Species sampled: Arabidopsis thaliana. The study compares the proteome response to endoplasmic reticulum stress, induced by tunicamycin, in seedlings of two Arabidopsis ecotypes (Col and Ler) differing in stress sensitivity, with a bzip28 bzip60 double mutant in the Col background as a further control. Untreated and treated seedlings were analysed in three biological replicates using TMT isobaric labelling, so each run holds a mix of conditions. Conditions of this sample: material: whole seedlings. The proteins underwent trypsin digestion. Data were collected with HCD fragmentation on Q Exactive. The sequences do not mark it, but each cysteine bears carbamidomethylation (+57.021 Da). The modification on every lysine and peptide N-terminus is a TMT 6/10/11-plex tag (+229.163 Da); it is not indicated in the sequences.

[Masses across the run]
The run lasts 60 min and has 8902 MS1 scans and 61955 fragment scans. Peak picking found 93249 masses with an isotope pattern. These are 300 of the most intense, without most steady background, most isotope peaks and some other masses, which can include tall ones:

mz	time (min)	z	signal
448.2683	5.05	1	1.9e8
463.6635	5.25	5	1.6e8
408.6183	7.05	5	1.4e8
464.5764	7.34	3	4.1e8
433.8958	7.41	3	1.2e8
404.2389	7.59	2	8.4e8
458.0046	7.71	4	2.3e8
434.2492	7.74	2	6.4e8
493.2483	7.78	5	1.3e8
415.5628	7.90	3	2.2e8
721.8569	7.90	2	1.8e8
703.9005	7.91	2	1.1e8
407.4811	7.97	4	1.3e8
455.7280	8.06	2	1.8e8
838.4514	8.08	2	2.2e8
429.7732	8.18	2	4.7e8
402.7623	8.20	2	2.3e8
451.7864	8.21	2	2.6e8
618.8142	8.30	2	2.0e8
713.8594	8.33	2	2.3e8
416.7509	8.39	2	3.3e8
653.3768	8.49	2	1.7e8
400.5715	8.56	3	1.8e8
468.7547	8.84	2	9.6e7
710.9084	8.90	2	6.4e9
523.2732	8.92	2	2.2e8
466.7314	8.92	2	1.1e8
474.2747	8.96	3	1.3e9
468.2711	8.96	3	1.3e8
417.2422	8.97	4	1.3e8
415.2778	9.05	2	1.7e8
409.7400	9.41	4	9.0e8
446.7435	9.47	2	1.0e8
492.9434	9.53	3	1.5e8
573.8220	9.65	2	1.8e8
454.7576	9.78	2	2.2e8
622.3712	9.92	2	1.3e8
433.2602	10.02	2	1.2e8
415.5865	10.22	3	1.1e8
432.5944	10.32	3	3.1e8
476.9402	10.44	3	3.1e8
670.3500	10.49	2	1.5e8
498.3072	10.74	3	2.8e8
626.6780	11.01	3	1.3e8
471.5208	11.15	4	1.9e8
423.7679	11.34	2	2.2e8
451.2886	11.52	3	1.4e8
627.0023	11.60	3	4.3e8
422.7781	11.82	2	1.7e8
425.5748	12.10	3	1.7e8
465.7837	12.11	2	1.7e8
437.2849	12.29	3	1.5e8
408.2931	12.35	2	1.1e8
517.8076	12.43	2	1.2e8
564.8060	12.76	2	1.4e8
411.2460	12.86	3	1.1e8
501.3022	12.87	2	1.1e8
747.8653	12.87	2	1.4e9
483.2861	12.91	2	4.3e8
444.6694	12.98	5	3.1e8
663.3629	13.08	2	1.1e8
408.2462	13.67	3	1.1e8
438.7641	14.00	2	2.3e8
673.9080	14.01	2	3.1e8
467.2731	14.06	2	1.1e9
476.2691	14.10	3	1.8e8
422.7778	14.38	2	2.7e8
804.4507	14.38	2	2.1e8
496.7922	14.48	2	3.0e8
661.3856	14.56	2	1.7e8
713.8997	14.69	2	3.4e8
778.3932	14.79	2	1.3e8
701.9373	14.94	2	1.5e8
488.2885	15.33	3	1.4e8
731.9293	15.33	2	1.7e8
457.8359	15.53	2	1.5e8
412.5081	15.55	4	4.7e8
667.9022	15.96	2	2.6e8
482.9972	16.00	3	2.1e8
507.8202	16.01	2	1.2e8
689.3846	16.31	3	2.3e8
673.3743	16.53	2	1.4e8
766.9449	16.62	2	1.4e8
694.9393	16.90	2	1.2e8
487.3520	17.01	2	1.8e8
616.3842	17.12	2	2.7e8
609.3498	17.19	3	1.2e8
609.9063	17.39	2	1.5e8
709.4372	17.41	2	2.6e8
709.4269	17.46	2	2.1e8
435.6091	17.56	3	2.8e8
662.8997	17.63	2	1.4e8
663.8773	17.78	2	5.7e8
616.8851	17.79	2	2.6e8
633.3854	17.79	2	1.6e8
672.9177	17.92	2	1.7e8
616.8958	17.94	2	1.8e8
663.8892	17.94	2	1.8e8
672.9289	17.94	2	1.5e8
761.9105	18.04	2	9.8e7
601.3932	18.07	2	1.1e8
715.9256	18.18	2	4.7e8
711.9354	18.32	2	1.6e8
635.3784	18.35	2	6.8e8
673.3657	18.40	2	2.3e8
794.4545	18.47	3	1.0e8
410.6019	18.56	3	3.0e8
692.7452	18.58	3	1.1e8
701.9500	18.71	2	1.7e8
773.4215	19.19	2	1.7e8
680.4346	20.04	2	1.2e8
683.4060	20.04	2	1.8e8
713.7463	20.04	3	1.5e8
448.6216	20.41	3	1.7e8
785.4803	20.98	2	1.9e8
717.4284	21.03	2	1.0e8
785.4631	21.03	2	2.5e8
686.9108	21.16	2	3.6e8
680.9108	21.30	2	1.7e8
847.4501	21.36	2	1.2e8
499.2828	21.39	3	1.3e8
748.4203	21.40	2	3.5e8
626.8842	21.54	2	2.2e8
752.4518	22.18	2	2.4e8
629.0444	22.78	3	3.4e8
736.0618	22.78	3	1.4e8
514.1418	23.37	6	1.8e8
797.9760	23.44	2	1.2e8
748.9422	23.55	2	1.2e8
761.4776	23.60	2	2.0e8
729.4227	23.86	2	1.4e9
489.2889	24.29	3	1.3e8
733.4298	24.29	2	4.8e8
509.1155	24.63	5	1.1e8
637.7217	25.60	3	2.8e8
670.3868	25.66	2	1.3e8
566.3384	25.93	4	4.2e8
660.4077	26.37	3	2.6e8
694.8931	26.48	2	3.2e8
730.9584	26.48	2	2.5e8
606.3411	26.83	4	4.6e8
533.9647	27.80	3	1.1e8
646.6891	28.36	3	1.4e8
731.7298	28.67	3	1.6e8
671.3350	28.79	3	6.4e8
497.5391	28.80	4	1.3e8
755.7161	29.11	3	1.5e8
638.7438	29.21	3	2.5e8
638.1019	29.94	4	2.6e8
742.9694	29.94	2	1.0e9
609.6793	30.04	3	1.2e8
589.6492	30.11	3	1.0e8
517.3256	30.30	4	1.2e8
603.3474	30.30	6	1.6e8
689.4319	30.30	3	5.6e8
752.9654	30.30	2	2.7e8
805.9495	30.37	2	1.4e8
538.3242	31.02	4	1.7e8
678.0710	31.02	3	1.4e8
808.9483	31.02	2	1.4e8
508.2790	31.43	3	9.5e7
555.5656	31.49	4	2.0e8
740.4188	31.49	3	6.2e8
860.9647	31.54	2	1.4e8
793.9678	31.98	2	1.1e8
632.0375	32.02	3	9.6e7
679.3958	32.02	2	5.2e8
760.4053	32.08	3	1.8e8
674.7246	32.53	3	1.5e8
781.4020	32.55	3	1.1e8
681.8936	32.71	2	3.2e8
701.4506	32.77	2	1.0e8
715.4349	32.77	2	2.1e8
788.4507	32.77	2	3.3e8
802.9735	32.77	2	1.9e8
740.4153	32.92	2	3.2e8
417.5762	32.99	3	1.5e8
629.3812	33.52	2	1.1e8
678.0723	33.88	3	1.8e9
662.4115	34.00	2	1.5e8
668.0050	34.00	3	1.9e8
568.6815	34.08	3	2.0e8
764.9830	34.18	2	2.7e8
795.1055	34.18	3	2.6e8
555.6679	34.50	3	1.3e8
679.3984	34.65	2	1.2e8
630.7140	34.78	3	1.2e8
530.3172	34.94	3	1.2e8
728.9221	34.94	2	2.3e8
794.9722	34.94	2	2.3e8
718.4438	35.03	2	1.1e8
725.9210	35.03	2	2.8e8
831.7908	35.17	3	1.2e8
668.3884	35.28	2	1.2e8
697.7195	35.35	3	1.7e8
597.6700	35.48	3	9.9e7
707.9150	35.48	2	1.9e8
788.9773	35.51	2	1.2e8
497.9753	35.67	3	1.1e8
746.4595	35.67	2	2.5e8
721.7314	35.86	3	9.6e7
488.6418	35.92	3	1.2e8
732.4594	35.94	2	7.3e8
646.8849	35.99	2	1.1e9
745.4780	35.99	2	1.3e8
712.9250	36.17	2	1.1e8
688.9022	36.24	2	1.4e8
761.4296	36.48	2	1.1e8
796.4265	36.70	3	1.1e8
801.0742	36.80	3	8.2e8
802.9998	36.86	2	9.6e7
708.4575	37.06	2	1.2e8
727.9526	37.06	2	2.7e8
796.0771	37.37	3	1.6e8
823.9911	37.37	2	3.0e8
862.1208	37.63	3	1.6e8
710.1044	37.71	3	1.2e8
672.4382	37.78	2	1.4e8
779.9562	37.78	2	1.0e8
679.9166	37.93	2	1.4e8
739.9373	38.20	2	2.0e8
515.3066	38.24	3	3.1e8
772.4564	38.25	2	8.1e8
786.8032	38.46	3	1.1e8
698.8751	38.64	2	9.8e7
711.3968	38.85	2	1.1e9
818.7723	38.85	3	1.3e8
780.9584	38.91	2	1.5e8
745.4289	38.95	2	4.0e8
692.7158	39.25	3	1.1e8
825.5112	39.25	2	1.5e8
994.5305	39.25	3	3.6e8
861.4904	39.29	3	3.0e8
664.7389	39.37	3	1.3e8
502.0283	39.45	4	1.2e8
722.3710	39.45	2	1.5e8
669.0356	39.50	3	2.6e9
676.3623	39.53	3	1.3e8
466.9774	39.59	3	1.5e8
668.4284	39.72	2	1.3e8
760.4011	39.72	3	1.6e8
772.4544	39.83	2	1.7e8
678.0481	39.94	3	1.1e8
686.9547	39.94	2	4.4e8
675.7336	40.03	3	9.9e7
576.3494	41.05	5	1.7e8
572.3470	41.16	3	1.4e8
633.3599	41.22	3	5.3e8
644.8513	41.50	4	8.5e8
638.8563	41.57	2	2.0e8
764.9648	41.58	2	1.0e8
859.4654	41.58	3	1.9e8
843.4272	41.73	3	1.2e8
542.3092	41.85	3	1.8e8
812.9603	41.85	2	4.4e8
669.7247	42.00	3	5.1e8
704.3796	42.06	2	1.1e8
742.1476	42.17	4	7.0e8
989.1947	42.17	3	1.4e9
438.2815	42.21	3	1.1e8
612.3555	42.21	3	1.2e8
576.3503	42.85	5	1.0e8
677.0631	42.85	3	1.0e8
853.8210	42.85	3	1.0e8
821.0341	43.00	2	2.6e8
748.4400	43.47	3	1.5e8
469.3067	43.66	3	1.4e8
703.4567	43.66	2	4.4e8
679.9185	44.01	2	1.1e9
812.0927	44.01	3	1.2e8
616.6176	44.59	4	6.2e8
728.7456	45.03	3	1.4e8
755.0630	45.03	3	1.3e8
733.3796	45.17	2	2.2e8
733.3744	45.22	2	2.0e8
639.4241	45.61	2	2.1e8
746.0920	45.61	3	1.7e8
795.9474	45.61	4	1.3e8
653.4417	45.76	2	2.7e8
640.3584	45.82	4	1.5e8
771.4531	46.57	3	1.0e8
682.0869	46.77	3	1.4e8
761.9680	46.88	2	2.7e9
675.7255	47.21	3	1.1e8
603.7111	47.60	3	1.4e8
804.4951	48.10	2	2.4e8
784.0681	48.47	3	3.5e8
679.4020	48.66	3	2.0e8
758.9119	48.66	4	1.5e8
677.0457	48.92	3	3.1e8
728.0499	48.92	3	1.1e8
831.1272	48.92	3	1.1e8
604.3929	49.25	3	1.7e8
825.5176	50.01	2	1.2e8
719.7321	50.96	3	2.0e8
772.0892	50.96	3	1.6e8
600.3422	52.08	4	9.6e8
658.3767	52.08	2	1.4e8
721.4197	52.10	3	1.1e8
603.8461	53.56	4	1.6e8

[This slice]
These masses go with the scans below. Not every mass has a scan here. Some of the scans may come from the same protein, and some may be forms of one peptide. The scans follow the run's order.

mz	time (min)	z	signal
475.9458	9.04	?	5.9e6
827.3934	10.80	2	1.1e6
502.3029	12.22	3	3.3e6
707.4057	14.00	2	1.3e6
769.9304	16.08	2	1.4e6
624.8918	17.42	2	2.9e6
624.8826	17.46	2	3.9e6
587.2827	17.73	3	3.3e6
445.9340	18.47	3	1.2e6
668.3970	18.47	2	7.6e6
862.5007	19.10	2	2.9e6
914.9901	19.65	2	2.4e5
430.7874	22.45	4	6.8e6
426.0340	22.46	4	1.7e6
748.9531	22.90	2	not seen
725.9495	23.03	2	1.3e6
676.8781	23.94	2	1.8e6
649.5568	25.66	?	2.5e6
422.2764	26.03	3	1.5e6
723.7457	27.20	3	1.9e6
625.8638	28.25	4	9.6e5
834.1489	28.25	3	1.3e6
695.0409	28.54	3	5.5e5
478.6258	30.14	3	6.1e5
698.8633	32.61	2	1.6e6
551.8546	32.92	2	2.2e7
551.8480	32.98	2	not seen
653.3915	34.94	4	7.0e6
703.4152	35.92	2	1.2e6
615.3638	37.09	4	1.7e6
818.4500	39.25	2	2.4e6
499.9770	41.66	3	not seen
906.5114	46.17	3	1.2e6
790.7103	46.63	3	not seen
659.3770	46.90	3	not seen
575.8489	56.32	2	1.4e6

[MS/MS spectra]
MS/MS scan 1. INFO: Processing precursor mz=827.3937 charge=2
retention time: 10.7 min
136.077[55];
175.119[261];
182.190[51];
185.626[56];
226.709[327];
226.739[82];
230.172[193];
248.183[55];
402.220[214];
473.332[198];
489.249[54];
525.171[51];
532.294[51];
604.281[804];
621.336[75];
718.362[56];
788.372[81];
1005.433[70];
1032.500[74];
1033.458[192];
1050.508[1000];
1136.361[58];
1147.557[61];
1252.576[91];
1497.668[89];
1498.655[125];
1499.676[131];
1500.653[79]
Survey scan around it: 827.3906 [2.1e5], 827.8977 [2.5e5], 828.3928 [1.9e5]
Call: GDSDPSMNPSYVR
Confidence in the match: medium, 80%
Other possibilities: something unlisted (very low, 20%)
Source protein: Peroxidase 1 (PER1, P0DI10), if the peptide is right
Ions assigned: 175.119 is y1 | 621.336 is y5 | 1050.508 is y9 | 1252.576 is y11 | 402.220 is b2 | 489.249 is b3 | 604.281 is b4 | 788.372 is b6 | 1033.458 is b8 | 718.362 is y6-NH3 | 1032.500 is y9-H2O | 136.077 is Y immonium | 230.172 is tag ion

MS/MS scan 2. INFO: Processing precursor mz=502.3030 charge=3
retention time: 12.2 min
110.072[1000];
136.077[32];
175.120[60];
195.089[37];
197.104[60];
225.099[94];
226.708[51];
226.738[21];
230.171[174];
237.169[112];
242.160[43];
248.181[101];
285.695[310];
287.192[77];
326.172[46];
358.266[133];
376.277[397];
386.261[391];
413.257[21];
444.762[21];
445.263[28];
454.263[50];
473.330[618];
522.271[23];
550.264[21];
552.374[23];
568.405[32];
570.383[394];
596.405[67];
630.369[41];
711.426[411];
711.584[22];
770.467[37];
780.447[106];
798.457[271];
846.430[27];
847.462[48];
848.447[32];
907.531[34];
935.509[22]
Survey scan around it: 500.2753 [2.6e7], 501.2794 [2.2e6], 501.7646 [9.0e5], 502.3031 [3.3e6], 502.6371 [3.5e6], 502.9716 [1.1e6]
Call: GVPLDSHPPK
Confidence in the match: fairly high, 90%
Other possibilities: none
Source protein: Ribonucleoside-diphosphate reductase large subunit (RNR1, Q9SJ20)
Ions assigned: 376.277 is y1 | 473.330 is y2 | 237.169 is y2 2+ | 570.383 is y3 | 285.695 is y3 2+ | 287.192 is b1 | 386.261 is b2 | 711.426 is b5 | 798.457 is b6 | 935.509 is b7 | 552.374 is y3-H2O | 780.447 is b6-H2O | 358.266 is a2 | 770.467 is a6 | 907.531 is a7 | 197.104 is internal SH-CO | 225.099 is internal SH | 326.172 is internal PLD | 550.264 is internal PLDSH | 110.072 is H immonium | 230.171 is tag ion

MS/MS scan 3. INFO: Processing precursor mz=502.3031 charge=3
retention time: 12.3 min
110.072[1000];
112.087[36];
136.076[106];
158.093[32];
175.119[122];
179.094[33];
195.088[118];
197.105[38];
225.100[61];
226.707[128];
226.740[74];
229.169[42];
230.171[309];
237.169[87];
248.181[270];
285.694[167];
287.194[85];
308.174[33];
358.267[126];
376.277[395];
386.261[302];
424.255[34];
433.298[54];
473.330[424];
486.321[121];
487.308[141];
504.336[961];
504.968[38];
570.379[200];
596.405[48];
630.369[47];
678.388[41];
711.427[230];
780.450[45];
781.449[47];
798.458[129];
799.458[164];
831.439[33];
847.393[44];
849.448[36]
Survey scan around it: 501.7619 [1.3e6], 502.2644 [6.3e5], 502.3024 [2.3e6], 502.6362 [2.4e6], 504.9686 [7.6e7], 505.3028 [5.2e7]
The same precursor as scan 2 and at about the same time. Shared peaks include scan 2's b2, b5, b6, y1, y2, y2 2+, y3 and y3 2+.
Call: GVPLDSHPPK
Confidence in the match: fairly high, 90%
Other possibilities: none
Source protein: Ribonucleoside-diphosphate reductase large subunit (RNR1, Q9SJ20)
Ions assigned: 376.277 is y1 | 473.330 is y2 | 237.169 is y2 2+ | 570.379 is y3 | 285.694 is y3 2+ | 287.194 is b1 | 386.261 is b2 | 596.405 is b4 | 711.427 is b5 | 798.458 is b6 | 780.450 is b6-H2O | 358.267 is a2 | 197.105 is internal SH-CO | 225.100 is internal SH | 110.072 is H immonium | 230.171 is tag ion

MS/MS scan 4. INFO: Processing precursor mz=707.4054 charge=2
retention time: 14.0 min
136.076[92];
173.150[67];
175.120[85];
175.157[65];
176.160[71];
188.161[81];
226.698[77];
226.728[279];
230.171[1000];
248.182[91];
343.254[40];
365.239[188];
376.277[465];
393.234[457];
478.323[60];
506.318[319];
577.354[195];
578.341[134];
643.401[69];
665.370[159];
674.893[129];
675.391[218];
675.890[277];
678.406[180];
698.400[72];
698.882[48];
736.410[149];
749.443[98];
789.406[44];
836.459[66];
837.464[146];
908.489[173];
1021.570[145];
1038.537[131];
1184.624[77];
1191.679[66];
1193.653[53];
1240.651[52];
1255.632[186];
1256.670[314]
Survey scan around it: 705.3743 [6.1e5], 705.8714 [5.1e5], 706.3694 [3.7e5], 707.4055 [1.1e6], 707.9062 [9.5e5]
Call: YLATASSDK
Confidence in the match: fairly high, 90%
Other possibilities: none
Source protein: Target of rapamycin complex subunit LST8-1 (LST8-1, Q9LV27) (or a close relative)
Ions assigned: 376.277 is y1 | 578.341 is y3 | 665.370 is y4 | 736.410 is y5 | 837.464 is y6 | 908.489 is y7 | 1021.570 is y8 | 393.234 is b1 | 506.318 is b2 | 577.354 is b3 | 678.406 is b4 | 749.443 is b5 | 836.459 is b6 | 1038.537 is b8 | 365.239 is a1 | 478.323 is a2 | 698.400 is parent-H2O 2+ | 698.882 is parent-NH3 2+ | 136.076 is Y immonium | 230.171 is tag ion

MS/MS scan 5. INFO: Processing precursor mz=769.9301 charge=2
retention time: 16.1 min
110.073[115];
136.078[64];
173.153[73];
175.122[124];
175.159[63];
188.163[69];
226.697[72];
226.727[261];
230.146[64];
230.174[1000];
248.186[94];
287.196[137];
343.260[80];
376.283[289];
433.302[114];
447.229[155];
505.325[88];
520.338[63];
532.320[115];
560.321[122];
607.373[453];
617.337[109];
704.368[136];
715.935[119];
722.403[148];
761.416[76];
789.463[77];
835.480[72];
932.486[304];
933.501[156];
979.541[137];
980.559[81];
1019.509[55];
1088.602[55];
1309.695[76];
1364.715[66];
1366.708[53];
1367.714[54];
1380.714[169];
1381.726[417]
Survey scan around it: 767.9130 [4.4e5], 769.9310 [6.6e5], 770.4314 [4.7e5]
Call: GCLGSLDSSGK
Confidence in the match: high, 99%
Other possibilities: none
Source protein: UDP-glucuronate 4-epimerase 1 (GAE1, Q9M0B6)
Ions assigned: 376.283 is y1 | 433.302 is y2 | 520.338 is y3 | 607.373 is y4 | 722.403 is y5 | 835.480 is y6 | 979.541 is y8 | 287.196 is b1 | 447.229 is b2 | 560.321 is b3 | 617.337 is b4 | 704.368 is b5 | 932.486 is b7 | 1019.509 is b8 | 532.320 is a3 | 761.416 is parent-NH3 2+ | 230.174 is tag ion | 933.501 is b7 isotope | 980.559 is y8 isotope

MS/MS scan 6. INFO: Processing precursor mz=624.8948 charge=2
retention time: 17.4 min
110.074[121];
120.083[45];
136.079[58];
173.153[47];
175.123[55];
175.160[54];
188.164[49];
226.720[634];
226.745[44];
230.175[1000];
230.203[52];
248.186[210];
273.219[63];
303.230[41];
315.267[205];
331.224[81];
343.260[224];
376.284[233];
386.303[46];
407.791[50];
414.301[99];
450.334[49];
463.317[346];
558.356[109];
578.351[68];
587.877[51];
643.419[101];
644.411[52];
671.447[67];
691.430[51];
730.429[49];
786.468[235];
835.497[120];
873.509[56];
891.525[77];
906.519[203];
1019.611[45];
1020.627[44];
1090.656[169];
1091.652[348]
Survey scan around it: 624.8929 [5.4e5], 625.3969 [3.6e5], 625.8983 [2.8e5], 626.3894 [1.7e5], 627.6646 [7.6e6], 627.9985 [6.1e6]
Call: LAGSLDSK
Confidence in the match: high, 99%
Other possibilities: none
Source protein: Ribonucleoside-diphosphate reductase large subunit (RNR1, Q9SJ20)
Ions assigned: 376.284 is y1 | 463.317 is y2 | 578.351 is y3 | 691.430 is y4 | 835.497 is y6 | 906.519 is y7 | 343.260 is b1 | 414.301 is b2 | 558.356 is b4 | 671.447 is b5 | 786.468 is b6 | 873.509 is b7 | 315.267 is a1 | 386.303 is a2 | 230.175 is tag ion

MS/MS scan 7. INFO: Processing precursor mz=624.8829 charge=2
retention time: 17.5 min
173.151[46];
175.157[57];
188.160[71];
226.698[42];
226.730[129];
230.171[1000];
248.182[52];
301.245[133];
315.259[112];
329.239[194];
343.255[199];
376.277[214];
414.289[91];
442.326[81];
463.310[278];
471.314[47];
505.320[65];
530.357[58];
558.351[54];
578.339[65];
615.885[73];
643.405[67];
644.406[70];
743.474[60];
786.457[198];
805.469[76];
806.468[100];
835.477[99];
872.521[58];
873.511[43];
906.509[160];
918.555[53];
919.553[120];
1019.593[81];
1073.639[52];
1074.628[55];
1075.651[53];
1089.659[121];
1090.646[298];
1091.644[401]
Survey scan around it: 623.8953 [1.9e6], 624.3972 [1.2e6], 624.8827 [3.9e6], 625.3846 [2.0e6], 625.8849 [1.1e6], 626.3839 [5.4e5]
Same precursor as scan 6 and at about the same time. Recurring here: scan 6's b1, b4, b6, y1, y2, y3 and y7.
Call: LAGSLDSK
Confidence in the match: fairly high, 90%
Other possibilities: none
Source protein: Ribonucleoside-diphosphate reductase large subunit (RNR1, Q9SJ20)
Ions assigned: 376.277 is y1 | 463.310 is y2 | 578.339 is y3 | 835.477 is y6 | 906.509 is y7 | 343.255 is b1 | 414.289 is b2 | 471.314 is b3 | 558.351 is b4 | 786.457 is b6 | 315.259 is a1 | 530.357 is a4 | 615.885 is parent-H2O 2+ | 230.171 is tag ion

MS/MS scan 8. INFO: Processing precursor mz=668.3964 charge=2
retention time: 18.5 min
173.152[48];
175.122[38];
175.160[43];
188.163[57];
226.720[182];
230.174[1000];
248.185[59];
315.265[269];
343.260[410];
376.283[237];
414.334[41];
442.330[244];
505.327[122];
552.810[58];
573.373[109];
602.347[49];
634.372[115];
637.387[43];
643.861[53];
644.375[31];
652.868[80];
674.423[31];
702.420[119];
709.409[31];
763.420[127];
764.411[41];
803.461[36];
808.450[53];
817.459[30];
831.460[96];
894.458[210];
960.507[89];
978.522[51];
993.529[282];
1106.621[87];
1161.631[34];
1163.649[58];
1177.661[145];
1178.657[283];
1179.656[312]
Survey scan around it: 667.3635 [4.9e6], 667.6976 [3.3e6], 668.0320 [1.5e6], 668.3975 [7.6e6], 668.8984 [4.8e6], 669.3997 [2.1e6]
Call: IVMEEEK
Confidence in the match: high, 99%
Other possibilities: none
Source protein: Ubiquitin carboxyl-terminal hydrolase 2 (UCH2, O04482) (or a close relative)
Ions assigned: 376.283 is y1 | 505.327 is y2 | 634.372 is y3 | 763.420 is y4 | 894.458 is y5 | 993.529 is y6 | 343.260 is b1 | 442.330 is b2 | 573.373 is b3 | 702.420 is b4 | 831.460 is b5 | 960.507 is b6 | 315.265 is a1 | 414.334 is a2 | 674.423 is a4 | 803.461 is a5 | 230.174 is tag ion | 764.411 is y4 isotope

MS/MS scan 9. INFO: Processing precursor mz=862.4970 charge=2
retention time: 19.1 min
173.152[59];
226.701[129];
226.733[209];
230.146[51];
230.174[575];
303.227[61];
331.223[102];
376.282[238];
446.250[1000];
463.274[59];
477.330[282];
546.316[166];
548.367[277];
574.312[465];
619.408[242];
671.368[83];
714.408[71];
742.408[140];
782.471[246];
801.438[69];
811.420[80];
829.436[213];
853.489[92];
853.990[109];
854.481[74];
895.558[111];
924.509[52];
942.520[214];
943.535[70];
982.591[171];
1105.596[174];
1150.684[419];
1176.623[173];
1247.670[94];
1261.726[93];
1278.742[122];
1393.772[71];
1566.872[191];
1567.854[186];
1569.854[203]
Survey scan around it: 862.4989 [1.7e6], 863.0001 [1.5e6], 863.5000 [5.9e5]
Call: TDQPASLYAATK
Confidence in the match: high, 99%
Other possibilities: none
Source protein: UDP-glucuronate 4-epimerase 1 (GAE1, Q9M0B6) (or a close relative)
Ions assigned: 376.282 is y1 | 477.330 is y2 | 548.367 is y3 | 619.408 is y4 | 782.471 is y5 | 895.558 is y6 | 982.591 is y7 | 1150.684 is y9 | 1278.742 is y10 | 1393.772 is y11 | 331.223 is b1 | 446.250 is b2 | 574.312 is b3 | 671.368 is b4 | 742.408 is b5 | 829.436 is b6 | 942.520 is b7 | 1105.596 is b8 | 1176.623 is b9 | 1247.670 is b10 | 1261.726 is y10-NH3 | 811.420 is b6-H2O | 924.509 is b7-H2O | 303.227 is a1 | 546.316 is a3 | 714.408 is a5 | 801.438 is a6 | 853.489 is parent-H2O 2+ | 853.990 is parent-NH3 2+ | 230.174 is tag ion | 854.481 is parent-NH3 2+ isotope | 943.535 is b7 isotope

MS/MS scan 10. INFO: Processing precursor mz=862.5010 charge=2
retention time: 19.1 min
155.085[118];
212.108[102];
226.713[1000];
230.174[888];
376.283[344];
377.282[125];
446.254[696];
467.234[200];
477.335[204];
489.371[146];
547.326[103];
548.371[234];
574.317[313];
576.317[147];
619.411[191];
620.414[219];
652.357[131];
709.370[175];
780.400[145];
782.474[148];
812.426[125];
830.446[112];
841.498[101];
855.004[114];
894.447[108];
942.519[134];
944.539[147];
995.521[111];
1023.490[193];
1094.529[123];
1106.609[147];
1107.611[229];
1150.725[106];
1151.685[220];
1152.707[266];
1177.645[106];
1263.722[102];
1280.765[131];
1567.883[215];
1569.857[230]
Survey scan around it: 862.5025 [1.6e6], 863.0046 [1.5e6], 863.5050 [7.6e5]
The same precursor as scan 9 and at about the same time. The peaks in common include that scan's b2, b3, b7, y1, y2, y3, y4 and y5.
Call: TDQPASLYAATK
Confidence in the match: high, 99%
Other possibilities: none
Source protein: UDP-glucuronate 4-epimerase 1 (GAE1, Q9M0B6) (or a close relative)
Ions assigned: 376.283 is y1 | 477.335 is y2 | 548.371 is y3 | 619.411 is y4 | 782.474 is y5 | 446.254 is b2 | 574.317 is b3 | 942.519 is b7 | 812.426 is b6-NH3 | 230.174 is tag ion | 377.282 is y1 isotope

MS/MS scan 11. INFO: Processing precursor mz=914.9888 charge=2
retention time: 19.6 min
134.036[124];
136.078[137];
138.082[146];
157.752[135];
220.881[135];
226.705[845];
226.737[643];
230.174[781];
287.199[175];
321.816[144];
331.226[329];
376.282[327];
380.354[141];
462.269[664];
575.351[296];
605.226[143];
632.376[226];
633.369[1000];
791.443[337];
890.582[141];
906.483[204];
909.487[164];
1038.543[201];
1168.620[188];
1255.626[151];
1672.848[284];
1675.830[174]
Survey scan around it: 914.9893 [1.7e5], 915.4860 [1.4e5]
Call: TMIGNYEGTPCK
Confidence in the match: high, 99%
Other possibilities: none
Source protein: Beta-D-xylosidase 4 (BXL4, Q9FLG1)
Ions assigned: 376.282 is y1 | 633.369 is y3 | 791.443 is y5 | 331.226 is b1 | 462.269 is b2 | 575.351 is b3 | 632.376 is b4 | 909.487 is b6 | 1038.543 is b7 | 906.483 is parent-NH3 2+ | 136.078 is Y immonium | 230.174 is tag ion

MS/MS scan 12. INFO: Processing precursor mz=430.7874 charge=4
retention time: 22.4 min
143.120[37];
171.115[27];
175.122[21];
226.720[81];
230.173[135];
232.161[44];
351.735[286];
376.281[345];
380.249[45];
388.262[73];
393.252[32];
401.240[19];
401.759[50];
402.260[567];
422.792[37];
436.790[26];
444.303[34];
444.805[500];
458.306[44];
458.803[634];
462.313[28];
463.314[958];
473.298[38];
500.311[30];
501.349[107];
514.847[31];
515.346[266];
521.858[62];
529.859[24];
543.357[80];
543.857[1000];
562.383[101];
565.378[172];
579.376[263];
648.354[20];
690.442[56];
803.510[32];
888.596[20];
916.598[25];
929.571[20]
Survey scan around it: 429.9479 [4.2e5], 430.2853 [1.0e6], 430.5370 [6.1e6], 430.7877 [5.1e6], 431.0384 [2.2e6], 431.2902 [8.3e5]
Call: KDTIIGAVSK selected as M+1
Confidence in the match: high, 99%
Other possibilities: none
Source protein: Thioredoxin M1, chloroplastic (At1g03680, O48737)
Ions assigned: 376.281 is y1 | 463.314 is y2 | 232.161 is y2 2+ | 562.383 is y3 | 690.442 is y5 | 351.735 is b2 2+ | 803.510 is b3 | 402.260 is b3 2+ | 916.598 is b4 | 458.803 is b4 2+ | 515.346 is b5 2+ | 543.857 is b6 2+ | 579.376 is b7 2+ | 393.252 is b3-H2O 2+ | 888.596 is a4 | 143.120 is internal IG-CO | 171.115 is internal IG | 230.173 is tag ion

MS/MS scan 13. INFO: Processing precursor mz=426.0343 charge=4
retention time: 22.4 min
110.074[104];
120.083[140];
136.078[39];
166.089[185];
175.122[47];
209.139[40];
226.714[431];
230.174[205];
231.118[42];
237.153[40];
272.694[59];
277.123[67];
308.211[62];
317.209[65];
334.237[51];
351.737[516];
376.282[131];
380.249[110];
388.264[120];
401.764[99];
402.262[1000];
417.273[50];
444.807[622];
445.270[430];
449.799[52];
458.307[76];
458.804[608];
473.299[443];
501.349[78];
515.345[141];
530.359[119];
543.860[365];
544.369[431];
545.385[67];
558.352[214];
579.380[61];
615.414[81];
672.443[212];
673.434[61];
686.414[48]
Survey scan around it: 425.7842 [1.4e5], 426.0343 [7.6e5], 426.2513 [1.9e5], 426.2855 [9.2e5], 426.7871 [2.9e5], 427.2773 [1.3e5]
Call: KDTIIGAVS(-18.01)K
Confidence in the match: fairly high, 90%
Other possibilities: none
Source protein: Thioredoxin M1, chloroplastic (At1g03680, O48737)
Ions assigned: 376.282 is y1 | 544.369 is y3 | 272.694 is y3 2+ | 615.414 is y4 | 308.211 is y4 2+ | 672.443 is y5 | 351.737 is b2 2+ | 402.262 is b3 2+ | 458.804 is b4 2+ | 515.345 is b5 2+ | 543.860 is b6 2+ | 579.380 is b7 2+ | 230.174 is tag ion

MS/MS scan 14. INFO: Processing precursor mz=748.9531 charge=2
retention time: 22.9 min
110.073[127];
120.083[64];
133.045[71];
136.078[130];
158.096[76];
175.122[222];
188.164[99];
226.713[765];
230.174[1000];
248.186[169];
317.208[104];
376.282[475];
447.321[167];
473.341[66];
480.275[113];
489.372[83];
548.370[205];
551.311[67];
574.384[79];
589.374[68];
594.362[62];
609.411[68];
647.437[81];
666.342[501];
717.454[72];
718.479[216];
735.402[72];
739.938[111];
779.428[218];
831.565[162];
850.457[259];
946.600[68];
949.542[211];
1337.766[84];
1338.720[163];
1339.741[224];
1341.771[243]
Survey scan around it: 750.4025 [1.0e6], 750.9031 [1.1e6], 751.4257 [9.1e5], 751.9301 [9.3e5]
Call: SYADIAVTAK
Confidence in the match: high, 99%
Other possibilities: none
Source protein: 24-methylenesterol C-methyltransferase 3 (SMT3, Q94JS4)
Ions assigned: 376.282 is y1 | 447.321 is y2 | 548.370 is y3 | 647.437 is y4 | 718.479 is y5 | 831.565 is y6 | 946.600 is y7 | 317.208 is b1 | 480.275 is b2 | 551.311 is b3 | 666.342 is b4 | 779.428 is b5 | 949.542 is b7 | 136.078 is Y immonium | 230.174 is tag ion

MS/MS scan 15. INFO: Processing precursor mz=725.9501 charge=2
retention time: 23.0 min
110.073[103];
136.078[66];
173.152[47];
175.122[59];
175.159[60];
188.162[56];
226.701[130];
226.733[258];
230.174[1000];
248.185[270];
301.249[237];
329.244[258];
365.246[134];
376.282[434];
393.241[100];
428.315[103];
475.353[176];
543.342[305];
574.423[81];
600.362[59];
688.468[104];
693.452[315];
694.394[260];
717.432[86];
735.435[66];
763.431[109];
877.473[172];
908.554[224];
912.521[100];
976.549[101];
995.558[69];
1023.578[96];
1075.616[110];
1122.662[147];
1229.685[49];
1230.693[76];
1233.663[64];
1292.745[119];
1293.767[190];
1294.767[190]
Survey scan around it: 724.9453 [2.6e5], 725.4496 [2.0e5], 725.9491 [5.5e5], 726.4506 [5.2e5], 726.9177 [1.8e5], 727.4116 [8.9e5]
Call: VVDGYNVVK
Confidence in the match: high, 99%
Other possibilities: none
Source protein: Peptidyl-prolyl cis-trans isomerase CYP19-3 (CYP19-3, Q38867)
Ions assigned: 376.282 is y1 | 475.353 is y2 | 574.423 is y3 | 688.468 is y4 | 908.554 is y6 | 1023.578 is y7 | 1122.662 is y8 | 329.244 is b1 | 428.315 is b2 | 543.342 is b3 | 600.362 is b4 | 763.431 is b5 | 877.473 is b6 | 976.549 is b7 | 1075.616 is b8 | 301.249 is a1 | 735.435 is a5 | 717.432 is parent-NH3 2+ | 136.078 is Y immonium | 230.174 is tag ion

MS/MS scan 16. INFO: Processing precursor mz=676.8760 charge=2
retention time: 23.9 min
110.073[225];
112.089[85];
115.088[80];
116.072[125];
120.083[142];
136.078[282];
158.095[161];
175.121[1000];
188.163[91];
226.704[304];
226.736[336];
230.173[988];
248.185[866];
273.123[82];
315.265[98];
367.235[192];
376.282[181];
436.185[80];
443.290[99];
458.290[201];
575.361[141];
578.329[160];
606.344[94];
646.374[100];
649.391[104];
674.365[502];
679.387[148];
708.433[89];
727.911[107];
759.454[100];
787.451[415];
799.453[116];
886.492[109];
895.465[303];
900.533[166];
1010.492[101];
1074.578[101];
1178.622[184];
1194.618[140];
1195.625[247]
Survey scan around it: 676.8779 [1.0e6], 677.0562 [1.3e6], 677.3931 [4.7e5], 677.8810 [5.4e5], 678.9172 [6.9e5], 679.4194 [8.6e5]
Call: LDSEIIYDR
Confidence in the match: high, 99%
Other possibilities: none
Source protein: Ribonucleoside-diphosphate reductase large subunit (RNR1, Q9SJ20)
Ions assigned: 175.121 is y1 | 679.387 is y5 | 895.465 is y7 | 1010.492 is y8 | 458.290 is b2 | 674.365 is b4 | 787.451 is b5 | 900.533 is b6 | 1178.622 is b8 | 158.095 is y1-NH3 | 273.123 is y2-NH3 | 436.185 is y3-NH3 | 315.265 is a1 | 646.374 is a4 | 759.454 is a5 | 112.089 is R-NH3 immonium | 136.078 is Y immonium | 230.173 is tag ion

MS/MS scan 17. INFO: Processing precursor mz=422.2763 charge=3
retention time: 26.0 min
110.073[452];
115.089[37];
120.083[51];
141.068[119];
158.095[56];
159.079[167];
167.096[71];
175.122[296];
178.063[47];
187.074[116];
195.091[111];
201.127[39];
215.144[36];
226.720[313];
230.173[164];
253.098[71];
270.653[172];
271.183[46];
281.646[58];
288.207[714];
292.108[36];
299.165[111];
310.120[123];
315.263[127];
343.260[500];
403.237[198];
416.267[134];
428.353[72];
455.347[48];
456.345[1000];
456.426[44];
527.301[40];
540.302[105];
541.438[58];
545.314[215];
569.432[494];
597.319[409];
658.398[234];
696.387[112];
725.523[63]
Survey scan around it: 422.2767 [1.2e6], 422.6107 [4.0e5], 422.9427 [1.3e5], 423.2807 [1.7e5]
Call: LLLVGHDLR
Confidence in the match: high, 99%
Other possibilities: none
Source protein: RNA exonuclease 4 (AN1_LOCUS11341, A0A654F2Y7)
Ions assigned: 175.122 is y1 | 288.207 is y2 | 403.237 is y3 | 540.302 is y4 | 270.653 is y4 2+ | 597.319 is y5 | 299.165 is y5 2+ | 696.387 is y6 | 343.260 is b1 | 456.345 is b2 | 569.432 is b3 | 725.523 is b5 | 158.095 is y1-NH3 | 271.183 is y2-NH3 | 315.263 is a1 | 428.353 is a2 | 541.438 is a3 | 167.096 is internal GH-CO | 195.091 is internal GH | 253.098 is internal HD | 310.120 is internal GHD | 110.073 is H immonium | 230.173 is tag ion

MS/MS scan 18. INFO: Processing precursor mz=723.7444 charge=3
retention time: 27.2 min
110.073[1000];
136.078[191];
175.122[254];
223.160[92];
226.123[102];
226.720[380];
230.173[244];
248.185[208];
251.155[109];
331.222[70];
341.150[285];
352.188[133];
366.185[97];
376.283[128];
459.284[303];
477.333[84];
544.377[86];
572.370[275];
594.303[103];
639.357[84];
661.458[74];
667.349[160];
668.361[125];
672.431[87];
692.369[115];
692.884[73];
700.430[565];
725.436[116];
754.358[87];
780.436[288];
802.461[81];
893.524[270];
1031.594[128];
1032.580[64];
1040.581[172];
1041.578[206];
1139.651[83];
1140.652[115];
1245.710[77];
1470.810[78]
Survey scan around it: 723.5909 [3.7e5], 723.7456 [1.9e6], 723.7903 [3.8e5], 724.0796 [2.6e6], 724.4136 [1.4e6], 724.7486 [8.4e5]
Call: TQIQPQDVHLIYVTER
Confidence in the match: high, 99%
Other possibilities: none
Source protein: hypothetical protein (At1g21670, A0A178WNC1)
Ions assigned: 175.122 is y1 | 667.349 is y5 | 780.436 is y6 | 893.524 is y7 | 331.222 is b1 | 459.284 is b2 | 572.370 is b3 | 700.430 is b4 | 1040.581 is b7 | 1139.651 is b8 | 544.377 is a3 | 672.431 is a4 | 223.160 is internal HL-CO | 226.123 is internal QP | 251.155 is internal HL | 341.150 is internal PQD | 110.073 is H immonium | 136.078 is Y immonium | 230.173 is tag ion | 668.361 is y5 isotope | 1041.578 is b7 isotope | 1140.652 is b8 isotope

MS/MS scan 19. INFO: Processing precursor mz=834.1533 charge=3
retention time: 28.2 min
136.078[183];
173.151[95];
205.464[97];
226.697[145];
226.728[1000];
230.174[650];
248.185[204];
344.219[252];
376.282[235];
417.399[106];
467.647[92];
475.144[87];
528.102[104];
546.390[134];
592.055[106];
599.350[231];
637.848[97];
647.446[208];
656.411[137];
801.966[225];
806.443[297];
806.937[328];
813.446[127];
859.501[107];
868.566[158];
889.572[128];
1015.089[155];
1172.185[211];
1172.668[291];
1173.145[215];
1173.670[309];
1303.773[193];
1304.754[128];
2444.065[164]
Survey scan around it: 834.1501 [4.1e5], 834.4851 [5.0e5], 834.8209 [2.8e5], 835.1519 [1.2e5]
Call: NEFGYKPTTDLETGLK
Confidence in the match: fairly high, 90%
Other possibilities: none
Source protein: UDP-glucuronate 4-epimerase 1 (GAE1, Q9M0B6)
Ions assigned: 376.282 is y1 | 546.390 is y3 | 647.446 is y4 | 889.572 is y6 | 1303.773 is y10 | 344.219 is b1 | 599.350 is b6 2+ | 806.443 is b10 2+ | 136.078 is Y immonium | 230.174 is tag ion | 806.937 is b10 2+ isotope

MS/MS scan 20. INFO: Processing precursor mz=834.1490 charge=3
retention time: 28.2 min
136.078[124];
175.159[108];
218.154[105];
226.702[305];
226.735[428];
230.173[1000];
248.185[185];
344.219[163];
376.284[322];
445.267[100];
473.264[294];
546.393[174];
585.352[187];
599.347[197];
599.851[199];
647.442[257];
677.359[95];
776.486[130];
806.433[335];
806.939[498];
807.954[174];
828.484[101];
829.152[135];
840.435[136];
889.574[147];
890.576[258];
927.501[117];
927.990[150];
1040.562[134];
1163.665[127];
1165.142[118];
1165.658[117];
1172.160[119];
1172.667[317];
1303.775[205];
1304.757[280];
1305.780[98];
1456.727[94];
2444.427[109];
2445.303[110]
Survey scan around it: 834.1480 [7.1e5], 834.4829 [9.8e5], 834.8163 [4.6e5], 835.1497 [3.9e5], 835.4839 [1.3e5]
The same precursor as scan 19 and at about the same time. Recurring here: that scan's b1, b6 2+, b10 2+, y1, y3, y4 and y6.
Call: NEFGYKPTTDLETGLK
Confidence in the match: high, 99%
Other possibilities: none
Source protein: UDP-glucuronate 4-epimerase 1 (GAE1, Q9M0B6)
Ions assigned: 376.284 is y1 | 546.393 is y3 | 647.442 is y4 | 776.486 is y5 | 889.574 is y6 | 344.219 is b1 | 473.264 is b2 | 677.359 is b4 | 840.435 is b5 | 599.347 is b6 2+ | 806.433 is b10 2+ | 927.501 is b12 2+ | 445.267 is a2 | 828.484 is parent-NH3 3+ | 136.078 is Y immonium | 230.173 is tag ion | 599.851 is b6 2+ isotope | 806.939 is b10 2+ isotope | 927.990 is b12 2+ isotope

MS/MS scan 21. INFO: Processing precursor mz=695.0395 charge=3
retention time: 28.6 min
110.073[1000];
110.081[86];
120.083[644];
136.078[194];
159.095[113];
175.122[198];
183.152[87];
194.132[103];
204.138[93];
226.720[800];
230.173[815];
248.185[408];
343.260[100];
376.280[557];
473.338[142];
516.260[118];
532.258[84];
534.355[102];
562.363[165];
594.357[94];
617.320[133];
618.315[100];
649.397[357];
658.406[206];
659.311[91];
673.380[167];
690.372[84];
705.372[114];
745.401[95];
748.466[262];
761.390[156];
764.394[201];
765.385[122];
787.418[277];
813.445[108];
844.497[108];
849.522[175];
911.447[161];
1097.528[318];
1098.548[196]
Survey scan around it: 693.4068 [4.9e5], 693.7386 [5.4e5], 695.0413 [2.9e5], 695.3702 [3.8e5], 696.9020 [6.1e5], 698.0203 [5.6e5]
Call: GNDTFFADHTVSWK
Confidence in the match: high, 99%
Other possibilities: none
Source protein: DEAD-box ATP-dependent RNA helicase 22 (RH22, Q944S1)
Ions assigned: 376.280 is y1 | 562.363 is y2 | 649.397 is y3 | 748.466 is y4 | 849.522 is y5 | 516.260 is b3 | 617.320 is b4 | 764.394 is b5 | 911.447 is b6 | 1097.528 is b8 | 761.390 is b12 2+ | 659.311 is b10-H2O 2+ | 110.073 is H immonium | 120.083 is F immonium | 159.095 is W immonium | 230.173 is tag ion | 618.315 is b4 isotope | 765.385 is b5 isotope | 1098.548 is b8 isotope

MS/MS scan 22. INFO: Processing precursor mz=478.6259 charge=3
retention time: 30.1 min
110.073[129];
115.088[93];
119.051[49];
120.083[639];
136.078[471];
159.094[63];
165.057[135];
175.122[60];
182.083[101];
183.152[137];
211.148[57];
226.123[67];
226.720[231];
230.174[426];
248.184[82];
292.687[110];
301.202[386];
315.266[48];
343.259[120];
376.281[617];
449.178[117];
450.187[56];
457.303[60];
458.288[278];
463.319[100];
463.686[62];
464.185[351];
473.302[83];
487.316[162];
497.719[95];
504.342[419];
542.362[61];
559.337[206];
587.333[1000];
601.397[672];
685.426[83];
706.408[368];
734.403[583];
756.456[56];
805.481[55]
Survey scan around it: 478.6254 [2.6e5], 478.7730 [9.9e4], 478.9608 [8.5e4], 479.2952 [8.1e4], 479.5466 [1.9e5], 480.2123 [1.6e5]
Call: LDEFVPQK
Confidence in the match: fairly high, 95%
Other possibilities: none
Source protein: ABC transporter G family member 37 (ABCG37, Q9LFH0)
Ions assigned: 376.281 is y1 | 504.342 is y2 | 601.397 is y3 | 301.202 is y3 2+ | 343.259 is b1 | 458.288 is b2 | 587.333 is b3 | 734.403 is b4 | 487.316 is y2-NH3 | 292.687 is y3-NH3 2+ | 315.266 is a1 | 559.337 is a3 | 706.408 is a4 | 226.123 is internal PQ | 120.083 is F immonium | 230.174 is tag ion

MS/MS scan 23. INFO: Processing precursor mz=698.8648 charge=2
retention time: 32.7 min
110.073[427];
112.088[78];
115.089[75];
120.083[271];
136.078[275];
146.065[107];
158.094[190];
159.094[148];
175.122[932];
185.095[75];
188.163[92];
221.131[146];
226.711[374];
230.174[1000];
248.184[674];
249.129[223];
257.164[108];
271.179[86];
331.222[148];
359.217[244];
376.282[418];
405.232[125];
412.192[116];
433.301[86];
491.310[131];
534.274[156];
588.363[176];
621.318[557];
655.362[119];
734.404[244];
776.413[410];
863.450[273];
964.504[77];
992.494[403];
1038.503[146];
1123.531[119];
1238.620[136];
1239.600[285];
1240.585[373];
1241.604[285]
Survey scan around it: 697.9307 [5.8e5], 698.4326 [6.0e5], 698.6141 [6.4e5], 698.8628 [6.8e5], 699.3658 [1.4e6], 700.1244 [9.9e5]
Call: EFDIEEMVR
Confidence in the match: high, 99%
Other possibilities: none
Source protein: Flavin-containing monooxygenase FMO GS-OX-like 2 (At1g12200, Q9FWW9)
Ions assigned: 175.122 is y1 | 405.232 is y3 | 534.274 is y4 | 776.413 is y6 | 1038.503 is y8 | 359.217 is b1 | 621.318 is b3 | 734.404 is b4 | 863.450 is b5 | 992.494 is b6 | 1123.531 is b7 | 158.094 is y1-NH3 | 257.164 is y2-NH3 | 331.222 is a1 | 964.504 is a6 | 112.088 is R-NH3 immonium | 120.083 is F immonium | 230.174 is tag ion

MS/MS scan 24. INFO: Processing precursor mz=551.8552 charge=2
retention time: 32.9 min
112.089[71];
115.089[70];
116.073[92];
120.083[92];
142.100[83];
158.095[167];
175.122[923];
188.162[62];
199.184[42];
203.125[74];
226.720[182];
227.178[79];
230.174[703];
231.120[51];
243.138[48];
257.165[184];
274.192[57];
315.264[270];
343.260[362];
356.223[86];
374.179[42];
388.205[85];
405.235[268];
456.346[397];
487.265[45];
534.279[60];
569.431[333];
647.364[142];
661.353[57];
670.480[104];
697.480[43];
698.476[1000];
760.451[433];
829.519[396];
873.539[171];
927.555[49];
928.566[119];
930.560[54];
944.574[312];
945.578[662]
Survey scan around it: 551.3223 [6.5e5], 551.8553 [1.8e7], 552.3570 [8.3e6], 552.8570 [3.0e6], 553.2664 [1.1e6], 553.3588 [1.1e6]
Call: IIIEMVR
Confidence in the match: high, 99%
Other possibilities: none
Source protein: phosphoglucomutase (alpha-D-glucose-1,6-bisphosphate-dependent) (AT9943_LOCUS5174, A0A7G2E3S3)
Ions assigned: 175.122 is y1 | 274.192 is y2 | 405.235 is y3 | 534.279 is y4 | 647.364 is y5 | 760.451 is y6 | 343.260 is b1 | 456.346 is b2 | 569.431 is b3 | 698.476 is b4 | 829.519 is b5 | 158.095 is y1-NH3 | 257.165 is y2-NH3 | 388.205 is y3-NH3 | 315.264 is a1 | 670.480 is a4 | 199.184 is internal II-CO | 203.125 is internal MV-CO | 227.178 is internal II | 231.120 is internal MV | 243.138 is internal IE | 356.223 is internal IIE | 374.179 is internal IEM | 487.265 is internal IIEM | 112.089 is R-NH3 immonium | 230.174 is tag ion

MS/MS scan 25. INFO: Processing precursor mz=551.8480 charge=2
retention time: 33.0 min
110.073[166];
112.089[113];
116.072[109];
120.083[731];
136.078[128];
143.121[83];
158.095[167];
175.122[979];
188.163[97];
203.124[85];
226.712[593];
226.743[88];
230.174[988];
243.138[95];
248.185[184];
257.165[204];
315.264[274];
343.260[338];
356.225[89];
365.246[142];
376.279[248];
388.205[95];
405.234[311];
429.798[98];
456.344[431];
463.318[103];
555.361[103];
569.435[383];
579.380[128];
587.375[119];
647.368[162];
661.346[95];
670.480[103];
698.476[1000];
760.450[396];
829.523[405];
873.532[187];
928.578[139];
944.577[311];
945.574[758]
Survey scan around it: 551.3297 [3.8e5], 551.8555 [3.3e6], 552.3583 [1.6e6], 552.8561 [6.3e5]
Same precursor as scan 24 and at about the same time. Recurring here: that scan's b2, b3, b4, b5, y1, y3, y5 and y6.
Call: IIIEMVR
Confidence in the match: fairly high, 90%
Other possibilities: none
Source protein: phosphoglucomutase (alpha-D-glucose-1,6-bisphosphate-dependent) (AT9943_LOCUS5174, A0A7G2E3S3)
Ions assigned: 175.122 is y1 | 405.234 is y3 | 647.368 is y5 | 760.450 is y6 | 343.260 is b1 | 456.344 is b2 | 569.435 is b3 | 698.476 is b4 | 829.523 is b5 | 928.578 is b6 | 158.095 is y1-NH3 | 257.165 is y2-NH3 | 388.205 is y3-NH3 | 315.264 is a1 | 670.480 is a4 | 243.138 is internal IE | 356.225 is internal IIE | 112.089 is R-NH3 immonium | 230.174 is tag ion

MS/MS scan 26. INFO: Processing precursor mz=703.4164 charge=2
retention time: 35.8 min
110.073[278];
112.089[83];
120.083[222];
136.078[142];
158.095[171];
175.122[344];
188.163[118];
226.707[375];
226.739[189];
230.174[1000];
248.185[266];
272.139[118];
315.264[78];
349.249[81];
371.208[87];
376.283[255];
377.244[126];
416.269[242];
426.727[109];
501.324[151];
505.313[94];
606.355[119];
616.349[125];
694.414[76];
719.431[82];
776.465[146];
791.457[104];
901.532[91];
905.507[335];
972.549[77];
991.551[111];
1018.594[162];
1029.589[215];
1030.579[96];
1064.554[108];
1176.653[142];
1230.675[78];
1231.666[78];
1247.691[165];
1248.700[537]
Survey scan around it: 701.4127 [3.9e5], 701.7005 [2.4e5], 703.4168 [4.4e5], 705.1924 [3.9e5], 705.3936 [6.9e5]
Call: FGATLGELVGGR
Confidence in the match: high, 99%
Other possibilities: none
Source protein: Acyl-coenzyme A oxidase 2, peroxisomal (ACX2, O65201)
Ions assigned: 175.122 is y1 | 501.324 is y5 | 901.532 is y9 | 972.549 is y10 | 1029.589 is y11 | 377.244 is b1 | 505.313 is b3 | 606.355 is b4 | 719.431 is b5 | 776.465 is b6 | 905.507 is b7 | 1018.594 is b8 | 158.095 is y1-NH3 | 272.139 is y3-NH3 | 371.208 is y4-NH3 | 349.249 is a1 | 694.414 is parent-H2O 2+ | 112.089 is R-NH3 immonium | 120.083 is F immonium | 230.174 is tag ion | 1030.579 is y11 isotope

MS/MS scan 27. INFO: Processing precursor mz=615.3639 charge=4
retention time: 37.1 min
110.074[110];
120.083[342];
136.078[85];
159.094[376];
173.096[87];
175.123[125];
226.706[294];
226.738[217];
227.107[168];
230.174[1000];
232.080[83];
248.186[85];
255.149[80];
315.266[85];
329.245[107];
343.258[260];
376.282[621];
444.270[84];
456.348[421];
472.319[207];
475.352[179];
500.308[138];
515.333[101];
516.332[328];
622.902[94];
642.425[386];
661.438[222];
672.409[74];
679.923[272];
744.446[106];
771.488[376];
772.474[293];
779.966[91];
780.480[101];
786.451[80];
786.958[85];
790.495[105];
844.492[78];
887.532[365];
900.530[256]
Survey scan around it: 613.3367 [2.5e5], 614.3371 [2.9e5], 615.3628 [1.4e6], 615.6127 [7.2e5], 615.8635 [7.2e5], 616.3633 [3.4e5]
Call: LLWEEAENKPEWVK
Confidence in the match: high, 99%
Other possibilities: none
Source protein: Beta-1,4-xylosyltransferase IRX14 (IRX14, Q8L707)
Ions assigned: 376.282 is y1 | 475.352 is y2 | 661.438 is y3 | 790.495 is y4 | 887.532 is y5 | 444.270 is y5 2+ | 622.902 is y6 2+ | 679.923 is y7 2+ | 744.446 is y8 2+ | 779.966 is y9 2+ | 844.492 is y10 2+ | 343.258 is b1 | 456.348 is b2 | 642.425 is b3 | 771.488 is b4 | 900.530 is b5 | 786.451 is b9 2+ | 772.474 is y4-H2O | 315.266 is a1 | 227.107 is internal PE | 472.319 is internal NK | 672.409 is internal AENK | 159.094 is W immonium | 230.174 is tag ion | 780.480 is y9 2+ isotope | 786.958 is b9 2+ isotope

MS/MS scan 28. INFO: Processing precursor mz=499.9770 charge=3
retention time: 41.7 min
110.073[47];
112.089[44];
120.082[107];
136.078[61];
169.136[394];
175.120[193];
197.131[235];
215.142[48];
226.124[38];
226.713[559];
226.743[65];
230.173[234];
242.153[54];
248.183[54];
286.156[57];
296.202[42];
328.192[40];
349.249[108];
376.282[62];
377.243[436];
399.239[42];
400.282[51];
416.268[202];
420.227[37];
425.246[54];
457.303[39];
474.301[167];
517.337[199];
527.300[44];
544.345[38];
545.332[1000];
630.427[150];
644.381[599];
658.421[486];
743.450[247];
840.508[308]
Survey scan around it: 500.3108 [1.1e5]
Call: FPALPVVELQR
Confidence in the match: high, 99%
Other possibilities: none
Source protein: WD repeat-containing protein LWD1 (LWD1, Q9LPV9) (or a close relative)
Ions assigned: 175.120 is y1 | 416.268 is y3 | 644.381 is y5 | 743.450 is y6 | 840.508 is y7 | 377.243 is b1 | 474.301 is b2 | 545.332 is b3 | 658.421 is b4 | 286.156 is y2-NH3 | 399.239 is y3-NH3 | 527.300 is y4-H2O | 349.249 is a1 | 517.337 is a3 | 630.427 is a4 | 169.136 is internal PV-CO | 197.131 is internal PV | 242.153 is internal LQ | 296.202 is internal PVV | 328.192 is internal VVE | 425.246 is internal PVVE | 112.089 is R-NH3 immonium | 120.082 is F immonium | 230.173 is tag ion

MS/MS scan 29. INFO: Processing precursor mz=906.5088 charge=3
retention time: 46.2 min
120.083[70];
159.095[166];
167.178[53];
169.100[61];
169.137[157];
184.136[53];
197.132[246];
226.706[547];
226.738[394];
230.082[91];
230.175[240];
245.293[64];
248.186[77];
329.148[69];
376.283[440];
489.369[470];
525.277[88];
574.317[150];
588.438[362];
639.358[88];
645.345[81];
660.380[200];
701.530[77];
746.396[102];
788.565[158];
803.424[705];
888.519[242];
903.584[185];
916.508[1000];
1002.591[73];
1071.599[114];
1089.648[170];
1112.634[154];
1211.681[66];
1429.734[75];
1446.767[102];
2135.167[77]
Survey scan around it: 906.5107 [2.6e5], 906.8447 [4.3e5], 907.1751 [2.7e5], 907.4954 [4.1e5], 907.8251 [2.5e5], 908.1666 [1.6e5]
Call: QDTATGIPVVNDSTWDSLVLK
Confidence in the match: high, 99%
Other possibilities: none
Source protein: Thioredoxin M1, chloroplastic (At1g03680, O48737)
Ions assigned: 376.283 is y1 | 489.369 is y2 | 588.438 is y3 | 701.530 is y4 | 788.565 is y5 | 903.584 is y6 | 1089.648 is y7 | 639.358 is y9 2+ | 574.317 is b3 | 645.345 is b4 | 746.396 is b5 | 803.424 is b6 | 916.508 is b7 | 1112.634 is b9 | 1211.681 is b10 | 888.519 is a7 | 169.137 is internal PV-CO | 197.132 is internal PV | 230.082 is internal ND | 329.148 is internal VND | 525.277 is internal PVVND | 159.095 is W immonium | 230.175 is tag ion

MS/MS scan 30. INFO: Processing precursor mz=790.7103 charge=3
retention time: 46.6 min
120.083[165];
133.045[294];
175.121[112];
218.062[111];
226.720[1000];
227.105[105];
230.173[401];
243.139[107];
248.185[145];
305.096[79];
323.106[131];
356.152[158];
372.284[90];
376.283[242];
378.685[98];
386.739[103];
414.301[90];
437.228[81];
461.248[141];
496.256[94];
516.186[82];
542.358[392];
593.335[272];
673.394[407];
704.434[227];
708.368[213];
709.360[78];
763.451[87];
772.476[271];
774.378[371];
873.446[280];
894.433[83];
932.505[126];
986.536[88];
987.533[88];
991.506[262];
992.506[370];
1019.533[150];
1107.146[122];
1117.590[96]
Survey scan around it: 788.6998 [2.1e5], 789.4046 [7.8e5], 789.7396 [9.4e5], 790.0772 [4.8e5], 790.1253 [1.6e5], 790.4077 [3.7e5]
Call: LAQMVCSLTNPEECLACGS selected as M+1
Confidence in the match: medium, 80%
Other possibilities: LAQMVCSLTN(+0.98)PEECLACGS (very low, 5%)
A deamidated peptide is hard to tell from a heavier isotope of the unmodified one.
Source protein: Ribonucleoside-diphosphate reductase large subunit (RNR1, Q9SJ20)
Ions assigned, assuming the first: 323.106 is y3 | 414.301 is b2 | 542.358 is b3 | 673.394 is b4 | 772.476 is b5 | 932.505 is b6 | 1019.533 is b7 | 305.096 is y3-H2O | 356.152 is internal PEE | 516.186 is internal PEEC | 133.045 is C(cam) immonium | 230.173 is tag ion

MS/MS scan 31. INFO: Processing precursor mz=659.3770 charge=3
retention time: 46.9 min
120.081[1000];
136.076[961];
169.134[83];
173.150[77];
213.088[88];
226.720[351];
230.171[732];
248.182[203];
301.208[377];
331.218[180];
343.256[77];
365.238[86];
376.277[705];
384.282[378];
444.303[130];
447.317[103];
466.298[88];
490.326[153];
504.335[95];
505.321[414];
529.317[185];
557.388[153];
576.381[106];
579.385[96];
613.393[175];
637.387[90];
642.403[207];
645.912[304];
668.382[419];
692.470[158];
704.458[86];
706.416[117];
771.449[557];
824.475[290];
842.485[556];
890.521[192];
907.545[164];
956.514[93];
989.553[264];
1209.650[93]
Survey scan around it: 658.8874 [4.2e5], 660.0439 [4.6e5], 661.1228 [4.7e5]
Call: EGLLEAFYGVYEK
Confidence in the match: high, 99%
Other possibilities: none
Source protein: Protein ACTIVITY OF BC1 COMPLEX KINASE 8, chloroplastic (ABC1K8, Q93Y08)
Ions assigned: 376.277 is y1 | 505.321 is y2 | 668.382 is y3 | 824.475 is y5 | 529.317 is b3 | 642.403 is b4 | 771.449 is b5 | 842.485 is b6 | 989.553 is b7 | 1209.650 is b9 | 331.218 is a1 | 120.081 is F immonium | 136.076 is Y immonium | 230.171 is tag ion

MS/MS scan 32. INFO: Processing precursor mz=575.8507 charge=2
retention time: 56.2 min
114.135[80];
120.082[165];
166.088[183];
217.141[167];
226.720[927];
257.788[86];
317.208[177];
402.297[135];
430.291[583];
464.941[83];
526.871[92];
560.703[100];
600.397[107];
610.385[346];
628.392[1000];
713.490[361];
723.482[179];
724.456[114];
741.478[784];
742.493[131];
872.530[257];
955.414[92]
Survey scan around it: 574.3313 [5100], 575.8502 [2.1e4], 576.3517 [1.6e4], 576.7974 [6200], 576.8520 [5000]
Call: SIPTIMIF
Confidence in the match: high, 99%
Other possibilities: none
Source protein: Thioredoxin M1, chloroplastic (At1g03680, O48737) (or a close relative)
Ions assigned: 166.088 is y1 | 317.208 is b1 | 430.291 is b2 | 628.392 is b4 | 741.478 is b5 | 872.530 is b6 | 610.385 is b4-H2O | 402.297 is a2 | 600.397 is a4 | 713.490 is a5 | 120.082 is F immonium | 742.493 is b5 isotope

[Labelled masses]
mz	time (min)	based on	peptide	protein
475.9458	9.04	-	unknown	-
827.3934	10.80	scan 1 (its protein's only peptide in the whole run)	GDSDPSMNPSYVR (uncertain)	PER1, if the peptide is right (rests on one peptide)
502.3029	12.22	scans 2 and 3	GVPLDSHPPK	RNR1
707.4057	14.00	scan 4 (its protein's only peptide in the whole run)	YLATASSDK	LST8-1 (or a close relative) (rests on one peptide)
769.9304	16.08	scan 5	GCLGSLDSSGK	GAE1
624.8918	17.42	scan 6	LAGSLDSK	RNR1
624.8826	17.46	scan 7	LAGSLDSK	RNR1
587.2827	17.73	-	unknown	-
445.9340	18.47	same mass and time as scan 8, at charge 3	IVMEEEK	UCH2 (or a close relative)
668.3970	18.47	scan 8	IVMEEEK	UCH2 (or a close relative)
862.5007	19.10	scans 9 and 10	TDQPASLYAATK	GAE1 (or a close relative)
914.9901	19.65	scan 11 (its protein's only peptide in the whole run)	TMIGNYEGTPCK	BXL4 (rests on one peptide)
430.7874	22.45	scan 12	KDTIIGAVSK selected as M+1	At1g03680
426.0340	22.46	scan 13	KDTIIGAVS(-18.01)K	At1g03680
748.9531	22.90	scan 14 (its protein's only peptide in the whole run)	SYADIAVTAK	SMT3 (rests on one peptide)
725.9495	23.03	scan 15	VVDGYNVVK	CYP19-3
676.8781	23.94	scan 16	LDSEIIYDR	RNR1
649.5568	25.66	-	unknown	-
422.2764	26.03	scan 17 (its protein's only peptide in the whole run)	LLLVGHDLR	RNA exonuclease 4 (A0A654F2Y7) (rests on one peptide)
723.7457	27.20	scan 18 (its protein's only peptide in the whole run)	TQIQPQDVHLIYVTER	hypothetical protein (A0A178WNC1) (rests on one peptide)
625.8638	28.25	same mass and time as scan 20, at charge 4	NEFGYKPTTDLETGLK	GAE1
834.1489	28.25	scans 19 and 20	NEFGYKPTTDLETGLK	GAE1
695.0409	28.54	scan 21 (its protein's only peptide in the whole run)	GNDTFFADHTVSWK	RH22 (rests on one peptide)
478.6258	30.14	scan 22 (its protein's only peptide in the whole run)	LDEFVPQK	ABCG37 (rests on one peptide)
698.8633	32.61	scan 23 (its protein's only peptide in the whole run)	EFDIEEMVR	At1g12200 (rests on one peptide)
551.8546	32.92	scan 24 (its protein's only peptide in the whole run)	IIIEMVR	phosphoglucomutase (alpha-D-glucose-1,6-bisphosphate-dependent) (A0A7G2E3S3) (rests on one peptide)
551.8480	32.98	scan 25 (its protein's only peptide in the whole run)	IIIEMVR	phosphoglucomutase (alpha-D-glucose-1,6-bisphosphate-dependent) (A0A7G2E3S3) (rests on one peptide)
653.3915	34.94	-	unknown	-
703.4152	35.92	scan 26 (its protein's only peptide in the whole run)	FGATLGELVGGR	ACX2 (rests on one peptide)
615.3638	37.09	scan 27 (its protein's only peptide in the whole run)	LLWEEAENKPEWVK	IRX14 (rests on one peptide)
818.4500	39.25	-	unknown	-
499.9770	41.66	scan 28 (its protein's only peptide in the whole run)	FPALPVVELQR	LWD1 (or a close relative) (rests on one peptide)
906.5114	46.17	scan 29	QDTATGIPVVNDSTWDSLVLK	At1g03680
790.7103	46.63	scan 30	LAQMVCSLTNPEECLACGS selected as M+1 (uncertain)	RNR1
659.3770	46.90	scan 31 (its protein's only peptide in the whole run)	EGLLEAFYGVYEK	ABC1K8 (rests on one peptide)
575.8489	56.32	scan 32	SIPTIMIF	At1g03680 (or a close relative)

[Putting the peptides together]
- Scans 2, 3, 6, 7, 16 and 30: 4 peptides of Ribonucleoside-diphosphate reductase large subunit (RNR1, Q9SJ20). These scans cover residues 131-139, 459-476 and 798-816 of its 816 residues.
- Scans 5, 9, 10, 19 and 20: 3 peptides of UDP-glucuronate 4-epimerase 1 (GAE1, Q9M0B6). These scans cover residues 232-243, 317-327 and 394-409 of its 429 residues. 1 of the peptides could also come from a close relative.
- Scans 12, 13, 29 and 32: 3 peptides of Thioredoxin M1, chloroplastic (At1g03680, O48737). These scans cover residues 70-90, 146-153 and 159-168 of its 179 residues. 1 of the peptides could also come from a close relative.